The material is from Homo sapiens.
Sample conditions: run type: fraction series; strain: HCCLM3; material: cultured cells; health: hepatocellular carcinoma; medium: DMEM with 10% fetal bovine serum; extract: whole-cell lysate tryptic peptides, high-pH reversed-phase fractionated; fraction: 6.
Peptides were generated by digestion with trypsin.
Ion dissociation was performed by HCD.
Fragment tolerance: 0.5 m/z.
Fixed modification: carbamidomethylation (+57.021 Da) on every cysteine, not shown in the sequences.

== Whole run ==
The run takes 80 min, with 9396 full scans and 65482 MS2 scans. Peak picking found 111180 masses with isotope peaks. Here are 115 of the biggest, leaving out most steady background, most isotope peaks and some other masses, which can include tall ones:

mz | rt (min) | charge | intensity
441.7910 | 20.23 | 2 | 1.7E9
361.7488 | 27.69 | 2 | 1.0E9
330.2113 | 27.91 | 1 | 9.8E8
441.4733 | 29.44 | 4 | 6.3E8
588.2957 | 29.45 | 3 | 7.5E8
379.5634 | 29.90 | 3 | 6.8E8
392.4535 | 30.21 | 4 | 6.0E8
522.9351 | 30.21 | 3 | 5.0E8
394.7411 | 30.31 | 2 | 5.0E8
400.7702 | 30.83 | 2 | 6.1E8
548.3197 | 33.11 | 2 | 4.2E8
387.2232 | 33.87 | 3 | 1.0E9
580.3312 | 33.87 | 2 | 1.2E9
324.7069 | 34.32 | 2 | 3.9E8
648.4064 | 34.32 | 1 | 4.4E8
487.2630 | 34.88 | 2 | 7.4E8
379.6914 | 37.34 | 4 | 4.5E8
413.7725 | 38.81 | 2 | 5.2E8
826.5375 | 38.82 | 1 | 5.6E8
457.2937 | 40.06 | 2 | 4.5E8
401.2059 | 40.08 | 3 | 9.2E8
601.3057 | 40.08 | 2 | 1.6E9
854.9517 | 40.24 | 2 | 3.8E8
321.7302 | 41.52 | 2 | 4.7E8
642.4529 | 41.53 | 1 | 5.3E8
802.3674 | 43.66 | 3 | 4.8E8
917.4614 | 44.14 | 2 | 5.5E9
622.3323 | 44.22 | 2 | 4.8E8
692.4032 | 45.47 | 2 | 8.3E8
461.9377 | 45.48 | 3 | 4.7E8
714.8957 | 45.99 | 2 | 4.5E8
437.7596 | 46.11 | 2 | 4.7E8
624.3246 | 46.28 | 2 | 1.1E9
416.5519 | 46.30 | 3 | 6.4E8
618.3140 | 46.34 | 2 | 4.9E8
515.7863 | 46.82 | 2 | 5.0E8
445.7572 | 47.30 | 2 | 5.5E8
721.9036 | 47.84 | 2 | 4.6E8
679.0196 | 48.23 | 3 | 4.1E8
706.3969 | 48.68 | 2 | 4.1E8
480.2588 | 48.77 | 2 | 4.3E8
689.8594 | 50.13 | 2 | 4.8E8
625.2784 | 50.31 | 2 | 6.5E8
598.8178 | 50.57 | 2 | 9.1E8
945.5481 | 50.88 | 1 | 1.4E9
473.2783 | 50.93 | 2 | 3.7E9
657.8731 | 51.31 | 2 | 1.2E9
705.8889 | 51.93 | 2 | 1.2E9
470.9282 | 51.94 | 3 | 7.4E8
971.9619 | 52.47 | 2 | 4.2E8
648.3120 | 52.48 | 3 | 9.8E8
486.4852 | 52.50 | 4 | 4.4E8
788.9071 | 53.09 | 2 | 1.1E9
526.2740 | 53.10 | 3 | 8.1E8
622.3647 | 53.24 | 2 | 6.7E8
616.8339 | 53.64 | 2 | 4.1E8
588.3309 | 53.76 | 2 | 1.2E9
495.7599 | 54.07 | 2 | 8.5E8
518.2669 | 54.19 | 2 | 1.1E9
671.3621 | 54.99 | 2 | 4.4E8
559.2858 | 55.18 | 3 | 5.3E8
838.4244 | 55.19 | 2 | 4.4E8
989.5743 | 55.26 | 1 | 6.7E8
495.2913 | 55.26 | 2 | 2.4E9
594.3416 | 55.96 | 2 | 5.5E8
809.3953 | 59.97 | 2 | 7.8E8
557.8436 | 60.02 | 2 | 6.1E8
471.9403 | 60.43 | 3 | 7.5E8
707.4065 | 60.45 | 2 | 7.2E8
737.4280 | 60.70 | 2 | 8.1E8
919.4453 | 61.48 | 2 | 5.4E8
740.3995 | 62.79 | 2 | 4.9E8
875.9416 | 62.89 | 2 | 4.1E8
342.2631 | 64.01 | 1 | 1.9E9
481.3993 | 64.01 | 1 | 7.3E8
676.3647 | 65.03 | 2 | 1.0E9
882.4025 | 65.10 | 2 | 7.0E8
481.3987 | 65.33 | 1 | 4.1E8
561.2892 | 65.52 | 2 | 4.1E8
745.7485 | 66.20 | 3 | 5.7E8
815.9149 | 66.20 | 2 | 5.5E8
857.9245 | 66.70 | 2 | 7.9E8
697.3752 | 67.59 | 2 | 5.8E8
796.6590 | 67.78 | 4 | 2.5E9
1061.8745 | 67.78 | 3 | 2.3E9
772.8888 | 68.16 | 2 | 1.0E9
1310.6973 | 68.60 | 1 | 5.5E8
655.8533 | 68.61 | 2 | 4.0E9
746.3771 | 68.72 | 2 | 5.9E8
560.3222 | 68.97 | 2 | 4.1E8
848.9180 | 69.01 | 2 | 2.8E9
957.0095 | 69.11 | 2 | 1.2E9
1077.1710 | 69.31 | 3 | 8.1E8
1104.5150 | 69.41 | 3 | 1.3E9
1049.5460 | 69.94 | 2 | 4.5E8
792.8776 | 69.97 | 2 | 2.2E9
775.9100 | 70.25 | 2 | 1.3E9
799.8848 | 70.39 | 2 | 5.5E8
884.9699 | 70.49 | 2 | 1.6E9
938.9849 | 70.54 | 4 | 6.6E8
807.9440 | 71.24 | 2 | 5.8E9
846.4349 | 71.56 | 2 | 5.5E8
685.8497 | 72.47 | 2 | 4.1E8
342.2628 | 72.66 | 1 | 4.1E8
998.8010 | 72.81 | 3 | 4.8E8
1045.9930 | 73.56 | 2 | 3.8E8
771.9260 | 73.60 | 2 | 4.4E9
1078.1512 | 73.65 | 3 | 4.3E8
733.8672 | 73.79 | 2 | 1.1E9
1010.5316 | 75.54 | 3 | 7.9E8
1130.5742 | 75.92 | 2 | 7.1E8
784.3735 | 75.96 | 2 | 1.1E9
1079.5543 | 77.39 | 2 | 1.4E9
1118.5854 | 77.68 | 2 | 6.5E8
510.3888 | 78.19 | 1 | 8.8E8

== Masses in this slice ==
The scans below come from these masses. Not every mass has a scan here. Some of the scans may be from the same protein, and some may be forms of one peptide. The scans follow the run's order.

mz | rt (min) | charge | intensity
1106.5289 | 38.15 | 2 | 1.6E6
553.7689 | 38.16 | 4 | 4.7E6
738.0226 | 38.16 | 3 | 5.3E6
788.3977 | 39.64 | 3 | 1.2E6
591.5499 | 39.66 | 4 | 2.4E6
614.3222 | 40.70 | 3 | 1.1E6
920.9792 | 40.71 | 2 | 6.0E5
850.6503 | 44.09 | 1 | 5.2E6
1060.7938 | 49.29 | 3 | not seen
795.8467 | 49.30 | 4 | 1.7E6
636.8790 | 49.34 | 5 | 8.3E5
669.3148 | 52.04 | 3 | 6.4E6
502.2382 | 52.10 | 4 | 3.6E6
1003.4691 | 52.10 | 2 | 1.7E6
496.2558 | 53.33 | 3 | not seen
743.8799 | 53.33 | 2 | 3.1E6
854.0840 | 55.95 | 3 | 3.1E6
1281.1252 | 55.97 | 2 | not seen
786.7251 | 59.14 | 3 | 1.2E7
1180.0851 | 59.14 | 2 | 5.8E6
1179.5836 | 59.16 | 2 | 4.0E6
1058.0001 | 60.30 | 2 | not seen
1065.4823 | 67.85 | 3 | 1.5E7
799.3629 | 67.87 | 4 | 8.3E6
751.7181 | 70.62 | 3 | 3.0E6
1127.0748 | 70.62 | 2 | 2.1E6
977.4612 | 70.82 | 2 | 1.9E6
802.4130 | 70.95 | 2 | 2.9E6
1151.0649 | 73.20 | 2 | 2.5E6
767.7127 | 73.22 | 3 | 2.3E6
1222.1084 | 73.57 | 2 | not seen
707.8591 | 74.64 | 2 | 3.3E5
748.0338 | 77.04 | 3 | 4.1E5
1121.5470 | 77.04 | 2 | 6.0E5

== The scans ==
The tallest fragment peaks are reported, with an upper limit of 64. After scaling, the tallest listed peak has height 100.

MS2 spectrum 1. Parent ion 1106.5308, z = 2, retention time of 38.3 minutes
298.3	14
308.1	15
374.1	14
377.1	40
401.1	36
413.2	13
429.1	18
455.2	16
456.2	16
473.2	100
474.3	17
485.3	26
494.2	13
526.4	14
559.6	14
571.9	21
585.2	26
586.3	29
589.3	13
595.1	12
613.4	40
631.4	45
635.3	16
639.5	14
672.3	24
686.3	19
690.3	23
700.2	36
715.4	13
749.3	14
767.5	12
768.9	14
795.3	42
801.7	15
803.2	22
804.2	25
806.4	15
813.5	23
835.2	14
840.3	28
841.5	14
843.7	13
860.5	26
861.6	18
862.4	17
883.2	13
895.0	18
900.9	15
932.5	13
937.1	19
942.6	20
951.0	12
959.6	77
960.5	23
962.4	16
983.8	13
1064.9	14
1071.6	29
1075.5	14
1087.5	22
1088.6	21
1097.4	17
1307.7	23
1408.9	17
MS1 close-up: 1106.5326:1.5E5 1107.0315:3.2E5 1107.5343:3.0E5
Possible sequences:
- GSFHCTNTGYKPLYIPSNR (near certain)
Protein: Glucosidase 2 subunit beta (PRKCSH, P14314)
What each peak is: 473.2 = y4; 586.3 = y5; 749.3 = y6; 959.6 = y8; 1087.5 = y9; 1307.7 = y11; 1408.9 = y12; 429.1 = b4; 589.3 = b5; 690.3 = b6; 804.2 = b7; 962.4 = b9; 455.2 = y4-H2O; 672.3 = b6-H2O; 401.1 = a4; 474.3 = y4 isotope; 960.5 = y8 isotope

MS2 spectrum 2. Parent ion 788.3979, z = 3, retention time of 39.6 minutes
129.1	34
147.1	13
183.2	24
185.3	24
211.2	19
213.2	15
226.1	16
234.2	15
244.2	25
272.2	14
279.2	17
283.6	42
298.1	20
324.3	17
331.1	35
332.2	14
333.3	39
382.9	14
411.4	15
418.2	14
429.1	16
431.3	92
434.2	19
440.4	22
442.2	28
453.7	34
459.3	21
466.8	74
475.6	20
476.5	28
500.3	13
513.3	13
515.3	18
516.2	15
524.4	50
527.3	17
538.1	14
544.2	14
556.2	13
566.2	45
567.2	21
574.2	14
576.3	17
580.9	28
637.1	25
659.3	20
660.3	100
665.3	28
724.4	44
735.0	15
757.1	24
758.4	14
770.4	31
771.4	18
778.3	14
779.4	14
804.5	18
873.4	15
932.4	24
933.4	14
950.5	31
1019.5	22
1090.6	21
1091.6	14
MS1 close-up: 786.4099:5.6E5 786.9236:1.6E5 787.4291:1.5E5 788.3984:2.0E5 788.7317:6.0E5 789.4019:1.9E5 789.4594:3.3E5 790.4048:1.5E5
Possible sequences:
- HCMHVLTAPLLANTTEDKPSK (near certain)
Protein: Serine/threonine-protein phosphatase 4 regulatory subunit 3A (PPP4R3A, Q6IN85)
What each peak is: 147.1 = y1; 234.2 = y2; 331.1 = y3; 459.3 = y4; 574.2 = y5; 804.5 = y7; 1019.5 = y9; 1090.6 = y10; 659.3 = y12(2+); 298.1 = b2; 429.1 = b3; 566.2 = b4; 283.6 = b4(2+); 665.3 = b5; 333.3 = b5(2+); 778.3 = b6; 440.4 = b7(2+); 950.5 = b8; 524.4 = b9(2+); 580.9 = b10(2+); 129.1 = y1-H2O; 442.2 = y4-NH3; 932.4 = b8-H2O; 567.2 = b4 isotope; 933.4 = b8-H2O isotope; 1091.6 = y10 isotope

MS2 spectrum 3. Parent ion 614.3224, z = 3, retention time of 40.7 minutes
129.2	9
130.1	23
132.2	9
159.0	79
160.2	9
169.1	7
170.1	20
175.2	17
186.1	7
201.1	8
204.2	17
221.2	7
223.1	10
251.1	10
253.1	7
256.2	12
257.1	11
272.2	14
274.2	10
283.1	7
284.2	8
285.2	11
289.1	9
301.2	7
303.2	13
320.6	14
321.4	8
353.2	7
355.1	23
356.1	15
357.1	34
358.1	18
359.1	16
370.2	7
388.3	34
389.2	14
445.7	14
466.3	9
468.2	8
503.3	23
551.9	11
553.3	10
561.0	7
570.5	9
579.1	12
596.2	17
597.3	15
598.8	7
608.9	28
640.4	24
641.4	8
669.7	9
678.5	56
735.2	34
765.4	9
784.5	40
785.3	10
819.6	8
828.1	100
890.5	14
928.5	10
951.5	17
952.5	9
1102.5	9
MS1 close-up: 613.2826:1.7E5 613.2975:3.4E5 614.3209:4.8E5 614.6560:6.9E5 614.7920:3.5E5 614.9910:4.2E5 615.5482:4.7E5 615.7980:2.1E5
Possible sequences:
- WSVLPRPDLHHDVNR (near certain)
Protein: Attractin (ATRN, O75882)
What each peak is: 175.2 = y1; 289.1 = y2; 388.3 = y3; 503.3 = y4; 640.4 = y5; 890.5 = y7; 445.7 = y7(2+); 1102.5 = y9; 551.9 = y9(2+); 678.5 = y11(2+); 735.2 = y12(2+); 784.5 = y13(2+); 828.1 = y14(2+); 274.2 = b2; 951.5 = b8; 272.2 = y2-NH3; 256.2 = b2-H2O; 159.0 = W immonium; 641.4 = y5 isotope; 952.5 = b8 isotope

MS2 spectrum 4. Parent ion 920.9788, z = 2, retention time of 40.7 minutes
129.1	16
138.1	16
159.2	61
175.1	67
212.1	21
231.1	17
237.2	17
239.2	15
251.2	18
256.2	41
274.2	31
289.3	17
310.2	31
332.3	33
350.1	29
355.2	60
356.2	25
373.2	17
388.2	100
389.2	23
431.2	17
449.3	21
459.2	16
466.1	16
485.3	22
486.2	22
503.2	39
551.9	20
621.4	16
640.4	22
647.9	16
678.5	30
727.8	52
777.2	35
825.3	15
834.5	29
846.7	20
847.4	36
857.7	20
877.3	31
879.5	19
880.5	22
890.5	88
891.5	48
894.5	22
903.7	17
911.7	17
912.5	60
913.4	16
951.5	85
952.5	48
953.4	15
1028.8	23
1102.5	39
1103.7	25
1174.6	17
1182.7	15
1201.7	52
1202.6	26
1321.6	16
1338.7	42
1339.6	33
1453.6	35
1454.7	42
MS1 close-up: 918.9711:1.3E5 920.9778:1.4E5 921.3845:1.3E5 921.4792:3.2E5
Same neutral mass as scan 3, at another charge and at about the same time. Shared peaks include scan 3's y2, y3, y4, y5, y7, y9, y9(2+) and y11(2+).
Possible sequences:
- WSVLPRPDLHHDVNR (near certain)
Protein: Attractin (ATRN, O75882)
What each peak is: 175.1 = y1; 289.3 = y2; 388.2 = y3; 503.2 = y4; 640.4 = y5; 777.2 = y6; 890.5 = y7; 1102.5 = y9; 551.9 = y9(2+); 678.5 = y11(2+); 274.2 = b2; 373.2 = b3; 951.5 = b8; 1201.7 = b10; 1338.7 = b11; 1453.6 = b12; 485.3 = y4-H2O; 256.2 = b2-H2O; 355.2 = b3-H2O; 1321.6 = b11-NH3; 389.2 = y3 isotope; 891.5 = y7 isotope; 952.5 = b8 isotope; 1202.6 = b10 isotope; 1339.6 = b11 isotope

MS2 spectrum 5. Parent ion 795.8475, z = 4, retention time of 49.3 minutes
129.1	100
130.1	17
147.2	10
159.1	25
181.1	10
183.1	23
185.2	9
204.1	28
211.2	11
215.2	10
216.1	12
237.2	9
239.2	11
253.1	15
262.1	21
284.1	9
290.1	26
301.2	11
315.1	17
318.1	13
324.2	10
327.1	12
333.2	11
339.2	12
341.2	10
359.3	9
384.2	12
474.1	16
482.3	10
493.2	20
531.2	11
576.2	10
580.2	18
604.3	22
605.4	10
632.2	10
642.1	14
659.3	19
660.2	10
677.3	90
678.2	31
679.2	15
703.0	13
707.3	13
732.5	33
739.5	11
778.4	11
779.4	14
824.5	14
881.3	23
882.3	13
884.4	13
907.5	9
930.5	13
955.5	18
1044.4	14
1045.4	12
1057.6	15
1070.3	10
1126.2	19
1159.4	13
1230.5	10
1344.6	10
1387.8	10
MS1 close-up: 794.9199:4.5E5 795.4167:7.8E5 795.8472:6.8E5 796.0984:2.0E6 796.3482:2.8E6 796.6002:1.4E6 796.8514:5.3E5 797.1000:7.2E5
Possible sequences:
- KVMWNTAVHSEFMHDHADYGFPSCEGK (near certain)
Protein: Glutathione reductase, mitochondrial (GSR, P00390)
What each peak is: 147.2 = y1; 204.1 = y2; 333.2 = y3; 493.2 = y4; 580.2 = y5; 677.3 = y6; 339.2 = y6(2+); 824.5 = y7; 881.3 = y8; 1044.4 = y9; 1159.4 = y10; 1230.5 = y11; 1057.6 = y18(2+); 1126.2 = y19(2+); 359.3 = b3; 659.3 = b5; 930.5 = b8; 907.5 = b15(2+); 1344.6 = b23(2+); 129.1 = y1-H2O; 315.1 = y3-H2O; 211.2 = b2-NH3; 341.2 = b3-H2O; 159.1 = W immonium; 678.2 = y6 isotope; 882.3 = y8 isotope

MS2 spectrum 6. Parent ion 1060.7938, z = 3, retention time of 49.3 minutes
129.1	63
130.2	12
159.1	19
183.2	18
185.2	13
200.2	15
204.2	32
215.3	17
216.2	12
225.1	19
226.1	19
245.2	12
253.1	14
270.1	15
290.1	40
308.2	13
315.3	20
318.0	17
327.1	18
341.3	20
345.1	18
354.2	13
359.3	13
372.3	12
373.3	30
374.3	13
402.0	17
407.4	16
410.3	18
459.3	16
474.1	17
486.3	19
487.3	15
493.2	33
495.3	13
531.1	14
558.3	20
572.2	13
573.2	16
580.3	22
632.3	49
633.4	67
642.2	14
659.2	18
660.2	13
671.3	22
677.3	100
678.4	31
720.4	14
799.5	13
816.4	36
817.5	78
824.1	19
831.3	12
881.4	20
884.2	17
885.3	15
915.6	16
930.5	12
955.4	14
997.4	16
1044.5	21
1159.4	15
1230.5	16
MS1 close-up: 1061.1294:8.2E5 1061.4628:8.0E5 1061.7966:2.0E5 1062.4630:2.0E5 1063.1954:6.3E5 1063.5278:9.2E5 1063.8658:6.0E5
The same neutral mass as scan 5, at another charge and at about the same time. The peaks in common include scan 5's y2, y4, y5, y6, y8, y9, y10 and y11.
Possible sequences:
- KVMWNTAVHSEFMHDHADYGFPSCEGK (near certain)
Protein: Glutathione reductase, mitochondrial (GSR, P00390)
What each peak is: 204.2 = y2; 493.2 = y4; 580.3 = y5; 677.3 = y6; 881.4 = y8; 1044.5 = y9; 1159.4 = y10; 1230.5 = y11; 633.4 = y16(3+); 359.3 = b3; 831.3 = b7; 930.5 = b8; 129.1 = y1-H2O; 341.3 = b3-H2O; 200.2 = a2; 159.1 = W immonium; 678.4 = y6 isotope

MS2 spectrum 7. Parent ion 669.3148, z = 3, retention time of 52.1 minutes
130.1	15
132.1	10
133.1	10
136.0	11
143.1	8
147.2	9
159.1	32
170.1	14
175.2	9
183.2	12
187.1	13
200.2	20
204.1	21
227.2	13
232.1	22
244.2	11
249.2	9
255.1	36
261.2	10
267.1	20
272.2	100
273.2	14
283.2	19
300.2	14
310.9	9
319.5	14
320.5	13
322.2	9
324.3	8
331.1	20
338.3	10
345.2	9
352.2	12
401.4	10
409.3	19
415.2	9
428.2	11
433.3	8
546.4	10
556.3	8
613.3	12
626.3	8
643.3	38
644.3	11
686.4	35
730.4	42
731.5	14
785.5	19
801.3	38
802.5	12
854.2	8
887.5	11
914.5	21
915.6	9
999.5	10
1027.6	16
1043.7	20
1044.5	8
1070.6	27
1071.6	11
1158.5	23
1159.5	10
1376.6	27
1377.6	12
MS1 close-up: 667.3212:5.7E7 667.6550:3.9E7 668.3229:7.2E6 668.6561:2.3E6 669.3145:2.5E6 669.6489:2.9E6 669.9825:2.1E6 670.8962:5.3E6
Possible sequences:
- WLCAVSMDELASPHHPR (near certain)
Protein: Brefeldin A-inhibited guanine nucleotide-exchange protein 2 (ARFGEF2, Q9Y6D5)
What each peak is: 175.2 = y1; 272.2 = y2; 409.3 = y3; 546.4 = y4; 643.3 = y5; 322.2 = y5(2+); 730.4 = y6; 801.3 = y7; 401.4 = y7(2+); 914.5 = y8; 1043.7 = y9; 1158.5 = y10; 1376.6 = y12; 854.2 = y15(2+); 300.2 = b2; 255.1 = y2-NH3; 626.3 = y5-NH3; 159.1 = W immonium; 644.3 = y5 isotope; 731.5 = y6 isotope; 802.5 = y7 isotope; 915.6 = y8 isotope; 1044.5 = y9 isotope; 1159.5 = y10 isotope; 1377.6 = y12 isotope

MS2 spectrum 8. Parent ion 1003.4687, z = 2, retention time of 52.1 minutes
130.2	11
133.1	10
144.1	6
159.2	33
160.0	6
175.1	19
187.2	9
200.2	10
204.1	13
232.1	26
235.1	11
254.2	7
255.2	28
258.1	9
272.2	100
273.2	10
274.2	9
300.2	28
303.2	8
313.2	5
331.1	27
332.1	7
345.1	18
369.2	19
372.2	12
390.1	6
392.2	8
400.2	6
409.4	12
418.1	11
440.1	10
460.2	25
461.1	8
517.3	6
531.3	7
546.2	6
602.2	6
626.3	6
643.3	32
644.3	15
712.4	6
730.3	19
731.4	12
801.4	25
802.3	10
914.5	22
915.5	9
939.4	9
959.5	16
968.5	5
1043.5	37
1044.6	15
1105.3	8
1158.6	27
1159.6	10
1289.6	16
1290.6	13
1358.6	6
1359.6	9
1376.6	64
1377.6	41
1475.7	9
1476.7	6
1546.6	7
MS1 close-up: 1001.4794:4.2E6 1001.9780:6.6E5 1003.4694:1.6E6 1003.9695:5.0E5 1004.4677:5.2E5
Same neutral mass as scan 7, in a different charge state and at about the same time. Recurring here: that scan's y4, y5, y6, y7, y8, y9, y10 and y12.
Possible sequences:
- WLCAVSMDELASPHHPR (near certain)
Protein: Brefeldin A-inhibited guanine nucleotide-exchange protein 2 (ARFGEF2, Q9Y6D5)
What each peak is: 175.1 = y1; 546.2 = y4; 643.3 = y5; 730.3 = y6; 801.4 = y7; 914.5 = y8; 1043.5 = y9; 1158.6 = y10; 1289.6 = y11; 1376.6 = y12; 1475.7 = y13; 300.2 = b2; 460.2 = b3; 531.3 = b4; 254.2 = y2-H2O; 255.2 = y2-NH3; 392.2 = y3-NH3; 626.3 = y5-NH3; 712.4 = y6-H2O; 1358.6 = y12-H2O; 1359.6 = y12-NH3; 602.2 = a5; 272.2 = y2 or a2; 461.1 = b3 isotope; 644.3 = y5 isotope; 802.3 = y7 isotope; 915.5 = y8 isotope; 1044.6 = y9 isotope; 1159.6 = y10 isotope; 1290.6 = y11 isotope; 1377.6 = y12 isotope; 1476.7 = y13 isotope

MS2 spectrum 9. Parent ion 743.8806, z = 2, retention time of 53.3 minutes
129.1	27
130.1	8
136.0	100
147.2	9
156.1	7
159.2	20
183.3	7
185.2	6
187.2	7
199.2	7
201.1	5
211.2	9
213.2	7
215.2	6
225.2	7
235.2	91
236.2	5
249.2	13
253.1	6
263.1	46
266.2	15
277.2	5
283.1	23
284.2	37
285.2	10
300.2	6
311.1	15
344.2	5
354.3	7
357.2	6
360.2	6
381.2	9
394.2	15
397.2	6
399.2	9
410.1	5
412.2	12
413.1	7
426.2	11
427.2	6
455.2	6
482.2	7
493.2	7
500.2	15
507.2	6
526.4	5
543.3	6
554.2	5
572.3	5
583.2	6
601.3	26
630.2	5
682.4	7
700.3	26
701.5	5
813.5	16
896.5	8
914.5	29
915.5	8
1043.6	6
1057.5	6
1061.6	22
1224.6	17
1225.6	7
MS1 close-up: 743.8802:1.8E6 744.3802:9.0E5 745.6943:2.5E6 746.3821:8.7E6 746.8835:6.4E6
Possible sequences:
- YVYFTIVTTDHK (near certain)
Protein: Pleckstrin homology-like domain family A member 2 (PHLDA2, Q53GA4)
What each peak is: 147.2 = y1; 284.2 = y2; 399.2 = y3; 500.2 = y4; 601.3 = y5; 700.3 = y6; 813.5 = y7; 914.5 = y8; 1061.6 = y9; 1224.6 = y10; 263.1 = b2; 426.2 = b3; 129.1 = y1-H2O; 266.2 = y2-H2O; 381.2 = y3-H2O; 482.2 = y4-H2O; 583.2 = y5-H2O; 682.4 = y6-H2O; 896.5 = y8-H2O; 1043.6 = y9-H2O; 235.2 = a2; 701.5 = y6 isotope; 915.5 = y8 isotope; 1225.6 = y10 isotope

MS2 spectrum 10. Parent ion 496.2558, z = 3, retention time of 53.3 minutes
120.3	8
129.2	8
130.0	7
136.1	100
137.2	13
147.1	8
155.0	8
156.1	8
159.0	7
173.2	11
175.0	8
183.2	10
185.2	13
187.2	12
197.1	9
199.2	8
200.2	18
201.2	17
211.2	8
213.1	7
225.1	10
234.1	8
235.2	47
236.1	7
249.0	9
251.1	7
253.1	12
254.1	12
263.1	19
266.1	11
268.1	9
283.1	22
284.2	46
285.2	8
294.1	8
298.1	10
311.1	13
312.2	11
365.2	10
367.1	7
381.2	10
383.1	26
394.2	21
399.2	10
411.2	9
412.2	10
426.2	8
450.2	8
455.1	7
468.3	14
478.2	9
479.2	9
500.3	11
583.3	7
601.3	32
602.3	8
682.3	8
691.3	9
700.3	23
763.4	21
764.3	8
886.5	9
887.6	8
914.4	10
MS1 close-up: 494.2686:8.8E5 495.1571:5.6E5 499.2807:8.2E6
The same neutral mass as scan 9, in a different charge state and at about the same time. Shared peaks include that scan's b3, y1, y2, y3, y4, y5, y6 and y8.
Possible sequences:
- YVYFTIVTTDHK (near certain)
Protein: Pleckstrin homology-like domain family A member 2 (PHLDA2, Q53GA4)
What each peak is: 147.1 = y1; 284.2 = y2; 399.2 = y3; 200.2 = y3(2+); 500.3 = y4; 251.1 = y4(2+); 601.3 = y5; 700.3 = y6; 914.4 = y8; 263.1 = b2; 426.2 = b3; 394.2 = b6(2+); 886.5 = b7; 583.3 = y5-H2O; 682.3 = y6-H2O; 235.2 = a2; 136.1 = Y immonium

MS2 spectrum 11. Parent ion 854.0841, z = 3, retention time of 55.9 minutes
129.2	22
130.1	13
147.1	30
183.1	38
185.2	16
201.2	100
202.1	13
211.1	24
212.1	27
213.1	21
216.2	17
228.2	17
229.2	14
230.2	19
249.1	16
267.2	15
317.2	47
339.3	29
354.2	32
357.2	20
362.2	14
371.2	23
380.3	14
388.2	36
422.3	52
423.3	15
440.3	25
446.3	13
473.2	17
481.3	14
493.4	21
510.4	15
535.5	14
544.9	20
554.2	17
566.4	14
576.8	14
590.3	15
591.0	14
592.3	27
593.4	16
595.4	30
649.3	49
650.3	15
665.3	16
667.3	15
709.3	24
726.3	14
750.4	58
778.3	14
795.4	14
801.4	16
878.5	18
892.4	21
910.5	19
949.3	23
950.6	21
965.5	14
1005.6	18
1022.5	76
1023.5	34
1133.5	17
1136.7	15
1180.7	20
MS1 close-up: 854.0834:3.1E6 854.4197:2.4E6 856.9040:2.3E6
Possible sequences:
- EVQTVSEHIQNCLGSQTGGFAGIK (near certain)
Protein: Midasin (MDN1, Q9NU22)
What each peak is: 147.1 = y1; 317.2 = y3; 388.2 = y4; 592.3 = y6; 649.3 = y7; 750.4 = y8; 878.5 = y9; 965.5 = y10; 1022.5 = y11; 357.2 = b3; 910.5 = b8; 371.2 = y4-NH3; 211.1 = b2-H2O; 339.3 = b3-H2O; 892.4 = b8-H2O; 201.2 = a2; 650.3 = y7 isotope

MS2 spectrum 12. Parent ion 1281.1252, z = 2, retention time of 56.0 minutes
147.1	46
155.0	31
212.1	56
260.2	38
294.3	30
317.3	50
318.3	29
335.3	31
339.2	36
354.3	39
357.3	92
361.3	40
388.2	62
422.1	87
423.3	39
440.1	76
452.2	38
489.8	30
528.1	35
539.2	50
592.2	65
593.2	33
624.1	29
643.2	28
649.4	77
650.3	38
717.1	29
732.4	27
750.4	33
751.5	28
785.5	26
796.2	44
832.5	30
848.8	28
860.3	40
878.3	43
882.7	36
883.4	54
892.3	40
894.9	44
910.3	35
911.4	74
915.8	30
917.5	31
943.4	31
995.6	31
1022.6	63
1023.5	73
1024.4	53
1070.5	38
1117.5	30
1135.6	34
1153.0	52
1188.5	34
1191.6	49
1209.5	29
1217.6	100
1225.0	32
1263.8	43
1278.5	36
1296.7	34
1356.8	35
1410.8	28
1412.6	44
Possible sequences:
- EVQTVSEHIQNCLGSQTGGFAGIK selected as M+1 (near certain)
Protein: Midasin (MDN1, Q9NU22)
What each peak is: 147.1 = y1; 260.2 = y2; 317.3 = y3; 388.2 = y4; 592.2 = y6; 649.4 = y7; 750.4 = y8; 878.3 = y9; 1022.6 = y11; 1135.6 = y12; 357.3 = b3; 910.3 = b8; 1023.5 = b9; 732.4 = y8-H2O; 1117.5 = y12-H2O; 339.2 = b3-H2O; 440.1 = b4-H2O; 892.3 = b8-H2O; 593.2 = y6 isotope; 650.3 = y7 isotope; 1024.4 = b9 isotope

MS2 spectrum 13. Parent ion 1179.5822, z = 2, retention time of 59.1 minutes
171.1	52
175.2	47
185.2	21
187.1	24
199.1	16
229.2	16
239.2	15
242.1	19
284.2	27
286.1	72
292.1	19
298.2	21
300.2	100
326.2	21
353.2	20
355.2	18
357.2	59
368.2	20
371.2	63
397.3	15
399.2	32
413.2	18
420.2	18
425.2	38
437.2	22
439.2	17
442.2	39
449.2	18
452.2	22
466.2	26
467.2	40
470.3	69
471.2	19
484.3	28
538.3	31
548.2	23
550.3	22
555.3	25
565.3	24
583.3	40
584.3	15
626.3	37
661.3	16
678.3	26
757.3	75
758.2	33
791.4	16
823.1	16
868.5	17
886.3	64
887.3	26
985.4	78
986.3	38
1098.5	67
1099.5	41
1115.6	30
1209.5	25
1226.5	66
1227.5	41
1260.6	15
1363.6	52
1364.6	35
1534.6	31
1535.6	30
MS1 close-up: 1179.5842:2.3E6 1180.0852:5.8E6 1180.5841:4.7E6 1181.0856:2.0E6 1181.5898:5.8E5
Possible sequences:
- LGEVALLQGNHQIVEMCYQR (near certain)
Protein: Coatomer subunit alpha (COPA, P53621)
What each peak is: 175.2 = y1; 466.2 = y3; 626.3 = y4; 757.3 = y5; 886.3 = y6; 985.4 = y7; 1098.5 = y8; 1226.5 = y9; 1363.6 = y10; 1534.6 = y12; 171.1 = b2; 300.2 = b3; 399.2 = b4; 470.3 = b5; 583.3 = b6; 1260.6 = b12; 286.1 = y2-NH3; 449.2 = y3-NH3; 1209.5 = y9-NH3; 823.1 = y13-H2O(2+); 452.2 = b5-H2O; 565.3 = b6-H2O; 678.3 = b7-H2O; 371.2 = a4; 442.2 = a5; 555.3 = a6; 471.2 = b5 isotope; 584.3 = b6 isotope; 758.2 = y5 isotope; 887.3 = y6 isotope; 986.3 = y7 isotope; 1099.5 = y8 isotope; 1227.5 = y9 isotope; 1364.6 = y10 isotope; 1535.6 = y12 isotope

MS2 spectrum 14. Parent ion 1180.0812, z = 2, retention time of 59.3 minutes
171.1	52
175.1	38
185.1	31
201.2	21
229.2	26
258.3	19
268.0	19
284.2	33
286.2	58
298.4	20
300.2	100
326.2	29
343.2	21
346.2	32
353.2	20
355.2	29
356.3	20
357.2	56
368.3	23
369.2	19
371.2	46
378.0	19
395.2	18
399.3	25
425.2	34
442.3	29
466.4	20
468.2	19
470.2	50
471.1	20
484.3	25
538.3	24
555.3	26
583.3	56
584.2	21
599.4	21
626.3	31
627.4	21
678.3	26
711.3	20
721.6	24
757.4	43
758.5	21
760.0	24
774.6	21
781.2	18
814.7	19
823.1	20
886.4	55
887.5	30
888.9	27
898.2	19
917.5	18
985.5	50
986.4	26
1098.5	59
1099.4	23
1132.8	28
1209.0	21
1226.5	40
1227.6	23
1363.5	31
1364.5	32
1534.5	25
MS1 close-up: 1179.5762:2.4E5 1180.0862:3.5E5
Possible sequences:
- LGEVALLQGNHQIVEMCYQR selected as M+1 (toss-up)
- LGEVALLQ[Deamidated]GNHQIVEMCYQR (long shot)
- LGEVALLQGN[Deamidated]HQIVEMCYQR (long shot)
- LGEVALLQGNHQ[Deamidated]IVEMCYQR (long shot)
Protein: Coatomer subunit alpha (COPA, P53621)
What each peak is, taking the likeliest candidate: 175.1 = y1; 466.4 = y3; 626.3 = y4; 757.4 = y5; 886.4 = y6; 985.5 = y7; 1098.5 = y8; 1226.5 = y9; 1363.5 = y10; 1534.5 = y12; 171.1 = b2; 300.2 = b3; 399.3 = b4; 470.2 = b5; 583.3 = b6; 1132.8 = b11; 823.1 = y13-H2O(2+); 371.2 = a4; 442.3 = a5; 555.3 = a6; 471.1 = b5 isotope; 584.2 = b6 isotope; 758.5 = y5 isotope; 887.5 = y6 isotope; 986.4 = y7 isotope; 1099.4 = y8 isotope; 1227.6 = y9 isotope; 1364.5 = y10 isotope

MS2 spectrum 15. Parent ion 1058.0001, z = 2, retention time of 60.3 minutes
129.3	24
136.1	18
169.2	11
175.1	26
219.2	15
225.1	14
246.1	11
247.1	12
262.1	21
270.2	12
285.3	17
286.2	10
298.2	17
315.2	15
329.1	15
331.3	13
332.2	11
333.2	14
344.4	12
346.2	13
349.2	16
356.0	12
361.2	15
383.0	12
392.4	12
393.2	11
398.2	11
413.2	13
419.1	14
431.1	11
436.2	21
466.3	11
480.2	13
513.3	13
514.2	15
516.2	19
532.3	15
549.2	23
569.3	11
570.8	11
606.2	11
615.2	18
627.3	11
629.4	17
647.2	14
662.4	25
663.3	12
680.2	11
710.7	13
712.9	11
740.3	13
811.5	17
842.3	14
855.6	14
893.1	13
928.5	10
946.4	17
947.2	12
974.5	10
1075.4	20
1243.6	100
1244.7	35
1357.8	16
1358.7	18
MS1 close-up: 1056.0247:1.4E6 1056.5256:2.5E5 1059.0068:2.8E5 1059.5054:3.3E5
Possible sequences:
- VFNM[Oxidation]SYNPAENAVLLCTR (near certain)
Protein: Coatomer subunit alpha (COPA, P53621)
What each peak is: 175.1 = y1; 436.2 = y3; 549.2 = y4; 662.4 = y5; 946.4 = y8; 1243.6 = y11; 1357.8 = y12; 247.1 = b2; 361.2 = b3; 419.1 = y3-NH3; 928.5 = y8-H2O; 740.3 = b6-H2O; 219.2 = a2; 333.2 = a3; 480.2 = a4; 136.1 = Y immonium; 663.3 = y5 isotope; 947.2 = y8 isotope; 1244.7 = y11 isotope

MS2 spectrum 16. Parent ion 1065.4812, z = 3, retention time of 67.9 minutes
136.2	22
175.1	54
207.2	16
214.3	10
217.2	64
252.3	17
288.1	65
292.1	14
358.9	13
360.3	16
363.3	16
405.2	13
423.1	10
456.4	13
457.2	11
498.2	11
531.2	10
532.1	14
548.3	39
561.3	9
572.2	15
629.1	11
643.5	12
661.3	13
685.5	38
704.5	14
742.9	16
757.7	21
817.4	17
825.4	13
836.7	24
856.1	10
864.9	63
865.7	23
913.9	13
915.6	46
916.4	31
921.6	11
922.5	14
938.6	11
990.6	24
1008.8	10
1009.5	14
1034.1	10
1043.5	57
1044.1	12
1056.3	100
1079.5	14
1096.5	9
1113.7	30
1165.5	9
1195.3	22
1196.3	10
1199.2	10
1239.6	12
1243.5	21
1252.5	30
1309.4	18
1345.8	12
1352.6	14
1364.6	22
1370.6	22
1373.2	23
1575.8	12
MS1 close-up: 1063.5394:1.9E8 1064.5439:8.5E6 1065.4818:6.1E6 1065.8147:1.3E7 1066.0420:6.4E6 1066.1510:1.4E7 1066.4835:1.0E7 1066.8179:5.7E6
Possible sequences:
- TDAYQLNYDMHNPFDICAASYRPIYR (near certain)
Protein: Coatomer subunit alpha (COPA, P53621)
What each peak is: 175.1 = y1; 548.3 = y4; 704.5 = y5; 1096.5 = y9; 629.1 = y10(2+); 685.5 = y11(2+); 864.9 = y14(2+); 990.6 = y16(2+); 1056.3 = y17(2+); 1113.7 = y18(2+); 1195.3 = y19(2+); 1252.5 = y20(2+); 217.2 = b2; 288.1 = b3; 1352.6 = b11; 531.2 = y4-NH3; 1079.5 = y9-NH3; 1239.6 = y10-NH3; 561.3 = b5-H2O; 423.1 = a4; 742.9 = y18(3+) or y12(2+); 856.1 = b14(2+) or y14-H2O(2+); 915.6 = y22(3+) or b23(3+); 136.2 = Y immonium

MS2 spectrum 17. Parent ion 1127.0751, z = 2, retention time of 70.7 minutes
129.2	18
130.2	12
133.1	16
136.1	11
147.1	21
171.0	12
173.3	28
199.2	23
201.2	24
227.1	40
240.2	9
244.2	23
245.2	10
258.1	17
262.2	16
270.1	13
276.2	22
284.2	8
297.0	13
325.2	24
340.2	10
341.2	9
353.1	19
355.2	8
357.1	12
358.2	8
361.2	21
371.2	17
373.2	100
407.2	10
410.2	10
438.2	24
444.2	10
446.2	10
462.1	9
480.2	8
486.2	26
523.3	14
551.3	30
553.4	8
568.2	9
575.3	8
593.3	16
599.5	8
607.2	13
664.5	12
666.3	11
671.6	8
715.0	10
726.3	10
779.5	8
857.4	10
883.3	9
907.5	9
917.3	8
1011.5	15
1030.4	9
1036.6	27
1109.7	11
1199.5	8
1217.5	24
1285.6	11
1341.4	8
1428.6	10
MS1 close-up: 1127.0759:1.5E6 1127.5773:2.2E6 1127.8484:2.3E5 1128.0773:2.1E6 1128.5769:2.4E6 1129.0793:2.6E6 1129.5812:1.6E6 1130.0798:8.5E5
Possible sequences:
- SLCTYFSDKDPGGLLLLPEK (near certain)
Protein: Zinc finger ZZ-type and EF-hand domain-containing protein 1 (ZZEF1, O43149)
What each peak is: 147.1 = y1; 276.2 = y2; 373.2 = y3; 486.2 = y4; 1036.6 = y10; 201.2 = b2; 361.2 = b3; 462.1 = b4; 1217.5 = b10; 1428.6 = b13; 258.1 = y2-H2O; 355.2 = y3-H2O; 444.2 = b4-H2O; 607.2 = b5-H2O; 1199.5 = b10-H2O; 136.1 = Y immonium

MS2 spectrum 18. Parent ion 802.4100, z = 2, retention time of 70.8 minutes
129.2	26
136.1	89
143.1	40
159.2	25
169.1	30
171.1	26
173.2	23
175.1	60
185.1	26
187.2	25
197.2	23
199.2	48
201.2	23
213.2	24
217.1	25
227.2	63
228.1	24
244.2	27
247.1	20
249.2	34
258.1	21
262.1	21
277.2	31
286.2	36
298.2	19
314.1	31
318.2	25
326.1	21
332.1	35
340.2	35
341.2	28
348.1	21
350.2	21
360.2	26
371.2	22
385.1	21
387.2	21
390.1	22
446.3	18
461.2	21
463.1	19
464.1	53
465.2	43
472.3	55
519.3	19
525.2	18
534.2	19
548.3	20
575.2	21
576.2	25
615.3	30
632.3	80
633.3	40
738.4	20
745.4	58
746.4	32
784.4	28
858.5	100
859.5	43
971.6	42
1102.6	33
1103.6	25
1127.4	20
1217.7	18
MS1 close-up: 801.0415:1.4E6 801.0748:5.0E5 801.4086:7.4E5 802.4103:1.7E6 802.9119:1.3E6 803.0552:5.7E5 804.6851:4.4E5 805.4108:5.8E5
Possible sequences:
- AVDTDMIILPCLSR (near certain)
Protein: Zinc finger ZZ-type and EF-hand domain-containing protein 1 (ZZEF1, O43149)
What each peak is: 175.1 = y1; 262.1 = y2; 632.3 = y5; 745.4 = y6; 858.5 = y7; 971.6 = y8; 1102.6 = y9; 1217.7 = y10; 171.1 = b2; 286.2 = b3; 387.2 = b4; 244.2 = y2-H2O; 143.1 = a2; 258.1 = a3; 615.3 = y5-NH3 or b6-H2O; 1103.6 = y9 isotope

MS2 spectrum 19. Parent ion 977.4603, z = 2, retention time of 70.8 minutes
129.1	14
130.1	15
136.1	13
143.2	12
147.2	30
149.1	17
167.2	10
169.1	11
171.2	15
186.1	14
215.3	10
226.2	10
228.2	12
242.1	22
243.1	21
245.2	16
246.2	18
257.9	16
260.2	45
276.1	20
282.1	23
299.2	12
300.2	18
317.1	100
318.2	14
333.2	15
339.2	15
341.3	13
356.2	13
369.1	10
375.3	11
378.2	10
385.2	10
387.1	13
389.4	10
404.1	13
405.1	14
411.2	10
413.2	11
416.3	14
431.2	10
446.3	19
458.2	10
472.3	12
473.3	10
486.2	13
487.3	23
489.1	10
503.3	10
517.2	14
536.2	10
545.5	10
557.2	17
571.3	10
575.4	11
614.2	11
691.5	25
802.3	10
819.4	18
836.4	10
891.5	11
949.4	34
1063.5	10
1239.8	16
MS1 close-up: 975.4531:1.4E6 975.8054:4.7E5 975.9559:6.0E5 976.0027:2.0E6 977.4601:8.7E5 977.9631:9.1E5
Possible sequences:
- MQGLGCDEMLQGFAVAVK (near certain)
Protein: Glutathione reductase, mitochondrial (GSR, P00390)
What each peak is: 147.2 = y1; 246.2 = y2; 416.3 = y4; 691.5 = y7; 260.2 = b2; 129.1 = y1-H2O; 130.1 = y1-NH3; 228.2 = y2-H2O; 242.1 = b2-H2O; 299.2 = b3-H2O; 300.2 = b3-NH3; 413.2 = b4-NH3; 317.1 = b3 or y3; 487.3 = y5 or b5; 819.4 = y8 or y15(2+)

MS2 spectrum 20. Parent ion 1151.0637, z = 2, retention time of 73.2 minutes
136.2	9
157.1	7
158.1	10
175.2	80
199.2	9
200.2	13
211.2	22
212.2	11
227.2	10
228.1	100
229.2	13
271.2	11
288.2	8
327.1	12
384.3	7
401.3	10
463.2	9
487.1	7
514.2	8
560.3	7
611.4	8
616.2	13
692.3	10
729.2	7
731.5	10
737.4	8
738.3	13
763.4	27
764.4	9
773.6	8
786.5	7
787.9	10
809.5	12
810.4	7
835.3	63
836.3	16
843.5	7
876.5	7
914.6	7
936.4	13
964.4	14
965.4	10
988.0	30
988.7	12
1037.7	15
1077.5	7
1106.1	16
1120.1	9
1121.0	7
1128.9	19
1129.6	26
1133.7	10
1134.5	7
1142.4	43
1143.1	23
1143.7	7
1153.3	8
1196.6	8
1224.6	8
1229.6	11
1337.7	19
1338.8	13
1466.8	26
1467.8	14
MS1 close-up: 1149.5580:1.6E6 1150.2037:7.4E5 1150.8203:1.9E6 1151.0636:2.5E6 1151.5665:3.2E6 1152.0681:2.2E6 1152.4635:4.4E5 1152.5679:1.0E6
Possible sequences:
- VQVPNCDEIFYAGTGNLLLR and a sodium ion in place of a proton (+21.982 Da), position not fixed by the fragments (very likely)
Protein: Coatomer subunit alpha (COPA, P53621)
What each peak is: 175.2 = y1; 288.2 = y2; 401.3 = y3; 514.2 = y4; 786.5 = y7; 843.5 = y8; 914.6 = y9; 1224.6 = y11; 1337.7 = y12; 1466.8 = y13; 988.0 = y17(2+); 1037.7 = y18(2+); 228.1 = b2; 327.1 = b3; 835.3 = b7; 964.4 = b8; 157.1 = y1-H2O; 158.1 = y1-NH3; 271.2 = y2-NH3; 384.3 = y3-NH3; 611.4 = y5-NH3; 211.2 = b2-NH3; 200.2 = a2; 936.4 = a8; 1196.6 = a10; 1142.4 = p-H2O(2+); 136.2 = Y immonium; 836.3 = b7 isotope; 965.4 = b8 isotope; 1338.8 = y12 isotope; 1467.8 = y13 isotope

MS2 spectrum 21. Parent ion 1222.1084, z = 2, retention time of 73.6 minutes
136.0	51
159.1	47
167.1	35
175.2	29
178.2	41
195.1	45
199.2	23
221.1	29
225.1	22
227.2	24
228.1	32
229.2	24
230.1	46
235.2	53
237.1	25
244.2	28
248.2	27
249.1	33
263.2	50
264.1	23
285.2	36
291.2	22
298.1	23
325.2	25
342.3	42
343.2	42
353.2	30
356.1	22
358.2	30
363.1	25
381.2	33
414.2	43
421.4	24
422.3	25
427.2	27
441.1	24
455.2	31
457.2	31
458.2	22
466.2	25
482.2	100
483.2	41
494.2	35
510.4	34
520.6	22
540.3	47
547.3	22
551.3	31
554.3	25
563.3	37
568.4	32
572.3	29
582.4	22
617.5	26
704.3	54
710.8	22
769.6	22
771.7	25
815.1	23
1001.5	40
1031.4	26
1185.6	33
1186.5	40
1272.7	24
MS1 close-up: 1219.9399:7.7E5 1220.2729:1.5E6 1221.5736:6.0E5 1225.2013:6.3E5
Possible sequences:
- LLFGHSTEGDILELVDGHFDTK (very likely)
Protein: Enolase-phosphatase E1 (ENOPH1, Q9UHY7)
What each peak is: 248.2 = y2; 363.1 = y3; 510.4 = y4; 704.3 = y6; 1031.4 = y9; 227.2 = b2; 568.4 = b5; 356.1 = b3-H2O; 199.2 = a2

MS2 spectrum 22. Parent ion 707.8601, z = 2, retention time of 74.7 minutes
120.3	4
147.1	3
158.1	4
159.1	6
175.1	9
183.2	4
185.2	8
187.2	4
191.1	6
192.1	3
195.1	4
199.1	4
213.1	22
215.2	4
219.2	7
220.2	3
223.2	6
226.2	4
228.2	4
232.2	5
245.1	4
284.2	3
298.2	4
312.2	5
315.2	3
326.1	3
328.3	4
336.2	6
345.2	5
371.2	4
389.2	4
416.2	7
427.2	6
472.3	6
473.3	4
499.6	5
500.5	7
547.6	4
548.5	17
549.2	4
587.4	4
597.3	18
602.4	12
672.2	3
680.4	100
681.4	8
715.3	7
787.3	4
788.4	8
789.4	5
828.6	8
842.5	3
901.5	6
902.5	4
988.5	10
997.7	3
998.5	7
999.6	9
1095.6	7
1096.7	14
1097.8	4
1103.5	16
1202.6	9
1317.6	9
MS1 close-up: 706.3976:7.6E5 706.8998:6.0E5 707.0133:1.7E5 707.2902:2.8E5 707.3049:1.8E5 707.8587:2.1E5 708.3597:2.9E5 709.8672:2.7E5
Possible sequences:
- PDVDCLLWAIGR (near certain)
Protein: Glutathione reductase, mitochondrial (GSR, P00390)
What each peak is: 175.1 = y1; 232.2 = y2; 345.2 = y3; 416.2 = y4; 602.4 = y5; 828.6 = y7; 988.5 = y8; 1103.5 = y9; 1202.6 = y10; 1317.6 = y11; 213.1 = b2; 312.2 = b3; 427.2 = b4; 999.6 = b8; 158.1 = y1-NH3; 215.2 = y2-NH3; 195.1 = b2-H2O; 185.2 = a2; 284.2 = a3; 159.1 = W immonium

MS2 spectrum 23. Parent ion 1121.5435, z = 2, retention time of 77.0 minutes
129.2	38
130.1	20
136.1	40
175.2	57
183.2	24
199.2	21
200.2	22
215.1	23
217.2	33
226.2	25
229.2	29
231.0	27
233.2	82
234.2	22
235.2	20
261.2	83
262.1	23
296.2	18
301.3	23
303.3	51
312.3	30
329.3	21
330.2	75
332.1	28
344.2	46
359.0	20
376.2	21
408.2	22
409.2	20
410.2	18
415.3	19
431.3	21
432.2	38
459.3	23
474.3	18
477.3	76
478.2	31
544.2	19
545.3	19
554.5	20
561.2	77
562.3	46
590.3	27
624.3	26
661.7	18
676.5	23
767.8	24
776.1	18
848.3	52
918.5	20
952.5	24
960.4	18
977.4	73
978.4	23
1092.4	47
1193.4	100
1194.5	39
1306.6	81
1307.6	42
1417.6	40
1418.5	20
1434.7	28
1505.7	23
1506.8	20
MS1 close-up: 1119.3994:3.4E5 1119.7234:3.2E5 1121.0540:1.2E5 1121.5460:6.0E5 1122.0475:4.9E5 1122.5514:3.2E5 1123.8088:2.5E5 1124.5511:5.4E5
Possible sequences:
- FLTDLFAQLTDEATDEEKR (near certain)
Protein: Serine/threonine-protein phosphatase 4 regulatory subunit 3A (PPP4R3A, Q6IN85)
What each peak is: 175.2 = y1; 303.3 = y2; 432.2 = y3; 561.2 = y4; 676.5 = y5; 848.3 = y7; 977.4 = y8; 1092.4 = y9; 1193.4 = y10; 1306.6 = y11; 1434.7 = y12; 1505.7 = y13; 261.2 = b2; 477.3 = b4; 590.3 = b5; 415.3 = y3-NH3; 960.4 = y8-NH3; 344.2 = b3-H2O; 459.3 = b4-H2O; 918.5 = b8-H2O; 233.2 = a2; 478.2 = b4 isotope; 978.4 = y8 isotope; 1194.5 = y10 isotope; 1307.6 = y11 isotope; 1506.8 = y13 isotope

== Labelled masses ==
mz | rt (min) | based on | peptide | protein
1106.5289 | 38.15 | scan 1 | GSFHCTNTGYKPLYIPSNR | PRKCSH
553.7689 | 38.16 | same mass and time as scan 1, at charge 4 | GSFHCTNTGYKPLYIPSNR | PRKCSH
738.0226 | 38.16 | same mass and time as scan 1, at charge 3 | GSFHCTNTGYKPLYIPSNR | PRKCSH
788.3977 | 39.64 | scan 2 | HCMHVLTAPLLANTTEDKPSK | PPP4R3A
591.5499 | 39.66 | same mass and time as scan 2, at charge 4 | HCMHVLTAPLLANTTEDKPSK | PPP4R3A
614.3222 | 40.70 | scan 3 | WSVLPRPDLHHDVNR | ATRN
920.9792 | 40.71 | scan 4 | WSVLPRPDLHHDVNR | ATRN
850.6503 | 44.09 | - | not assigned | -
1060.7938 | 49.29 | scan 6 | KVMWNTAVHSEFMHDHADYGFPSCEGK | GSR
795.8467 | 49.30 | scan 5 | KVMWNTAVHSEFMHDHADYGFPSCEGK | GSR
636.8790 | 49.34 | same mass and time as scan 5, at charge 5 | KVMWNTAVHSEFMHDHADYGFPSCEGK | GSR
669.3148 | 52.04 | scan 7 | WLCAVSMDELASPHHPR | ARFGEF2
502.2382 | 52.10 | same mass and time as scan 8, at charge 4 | WLCAVSMDELASPHHPR | ARFGEF2
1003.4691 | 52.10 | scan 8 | WLCAVSMDELASPHHPR | ARFGEF2
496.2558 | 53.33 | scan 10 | YVYFTIVTTDHK | PHLDA2
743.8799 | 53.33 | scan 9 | YVYFTIVTTDHK | PHLDA2
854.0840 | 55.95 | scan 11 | EVQTVSEHIQNCLGSQTGGFAGIK | MDN1
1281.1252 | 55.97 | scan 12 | EVQTVSEHIQNCLGSQTGGFAGIK selected as M+1 | MDN1
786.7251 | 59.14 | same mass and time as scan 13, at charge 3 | LGEVALLQGNHQIVEMCYQR | COPA
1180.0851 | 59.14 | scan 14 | LGEVALLQGNHQIVEMCYQR selected as M+1 (modification uncertain) | COPA
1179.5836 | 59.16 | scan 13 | LGEVALLQGNHQIVEMCYQR | COPA
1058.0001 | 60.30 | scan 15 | VFNM[Oxidation]SYNPAENAVLLCTR | COPA
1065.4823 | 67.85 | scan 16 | TDAYQLNYDMHNPFDICAASYRPIYR | COPA
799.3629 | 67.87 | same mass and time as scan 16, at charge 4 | TDAYQLNYDMHNPFDICAASYRPIYR | COPA
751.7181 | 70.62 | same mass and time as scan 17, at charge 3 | SLCTYFSDKDPGGLLLLPEK | ZZEF1
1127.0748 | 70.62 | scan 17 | SLCTYFSDKDPGGLLLLPEK | ZZEF1
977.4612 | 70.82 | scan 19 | MQGLGCDEMLQGFAVAVK | GSR
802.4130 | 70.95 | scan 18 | AVDTDMIILPCLSR | ZZEF1
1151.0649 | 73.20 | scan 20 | VQVPNCDEIFYAGTGNLLLR, carrying a sodium ion in place of a proton (+21.982 Da) at an undetermined site | COPA
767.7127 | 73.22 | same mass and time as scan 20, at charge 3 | VQVPNCDEIFYAGTGNLLLR with a sodium ion in place of a proton (+21.982 Da) (unlocalised) | COPA
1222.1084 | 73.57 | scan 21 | LLFGHSTEGDILELVDGHFDTK | ENOPH1
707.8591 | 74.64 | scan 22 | PDVDCLLWAIGR | GSR
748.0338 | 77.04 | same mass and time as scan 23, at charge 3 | FLTDLFAQLTDEATDEEKR | PPP4R3A
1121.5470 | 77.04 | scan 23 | FLTDLFAQLTDEATDEEKR | PPP4R3A

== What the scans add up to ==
- Scans 2 and 23: 2 peptides of Serine/threonine-protein phosphatase 4 regulatory subunit 3A (PPP4R3A, Q6IN85). These scans cover residues 310-328 and 480-500 of its 833 residues.
- Scans 5, 6, 19 and 22: 3 peptides of Glutathione reductase, mitochondrial (GSR, P00390). These scans cover residues 111-137, 324-335 and 479-496 of its 522 residues.
- Scans 13, 14, 15, 16 and 20: 4 peptides of Coatomer subunit alpha (COPA, P53621). These scans cover residues 365-382, 448-467, 677-696 and 1153-1178 of its 1224 residues.
- Scans 17 and 18: 2 peptides of Zinc finger ZZ-type and EF-hand domain-containing protein 1 (ZZEF1, O43149). These scans cover residues 899-918 and 2536-2549 of its 2961 residues.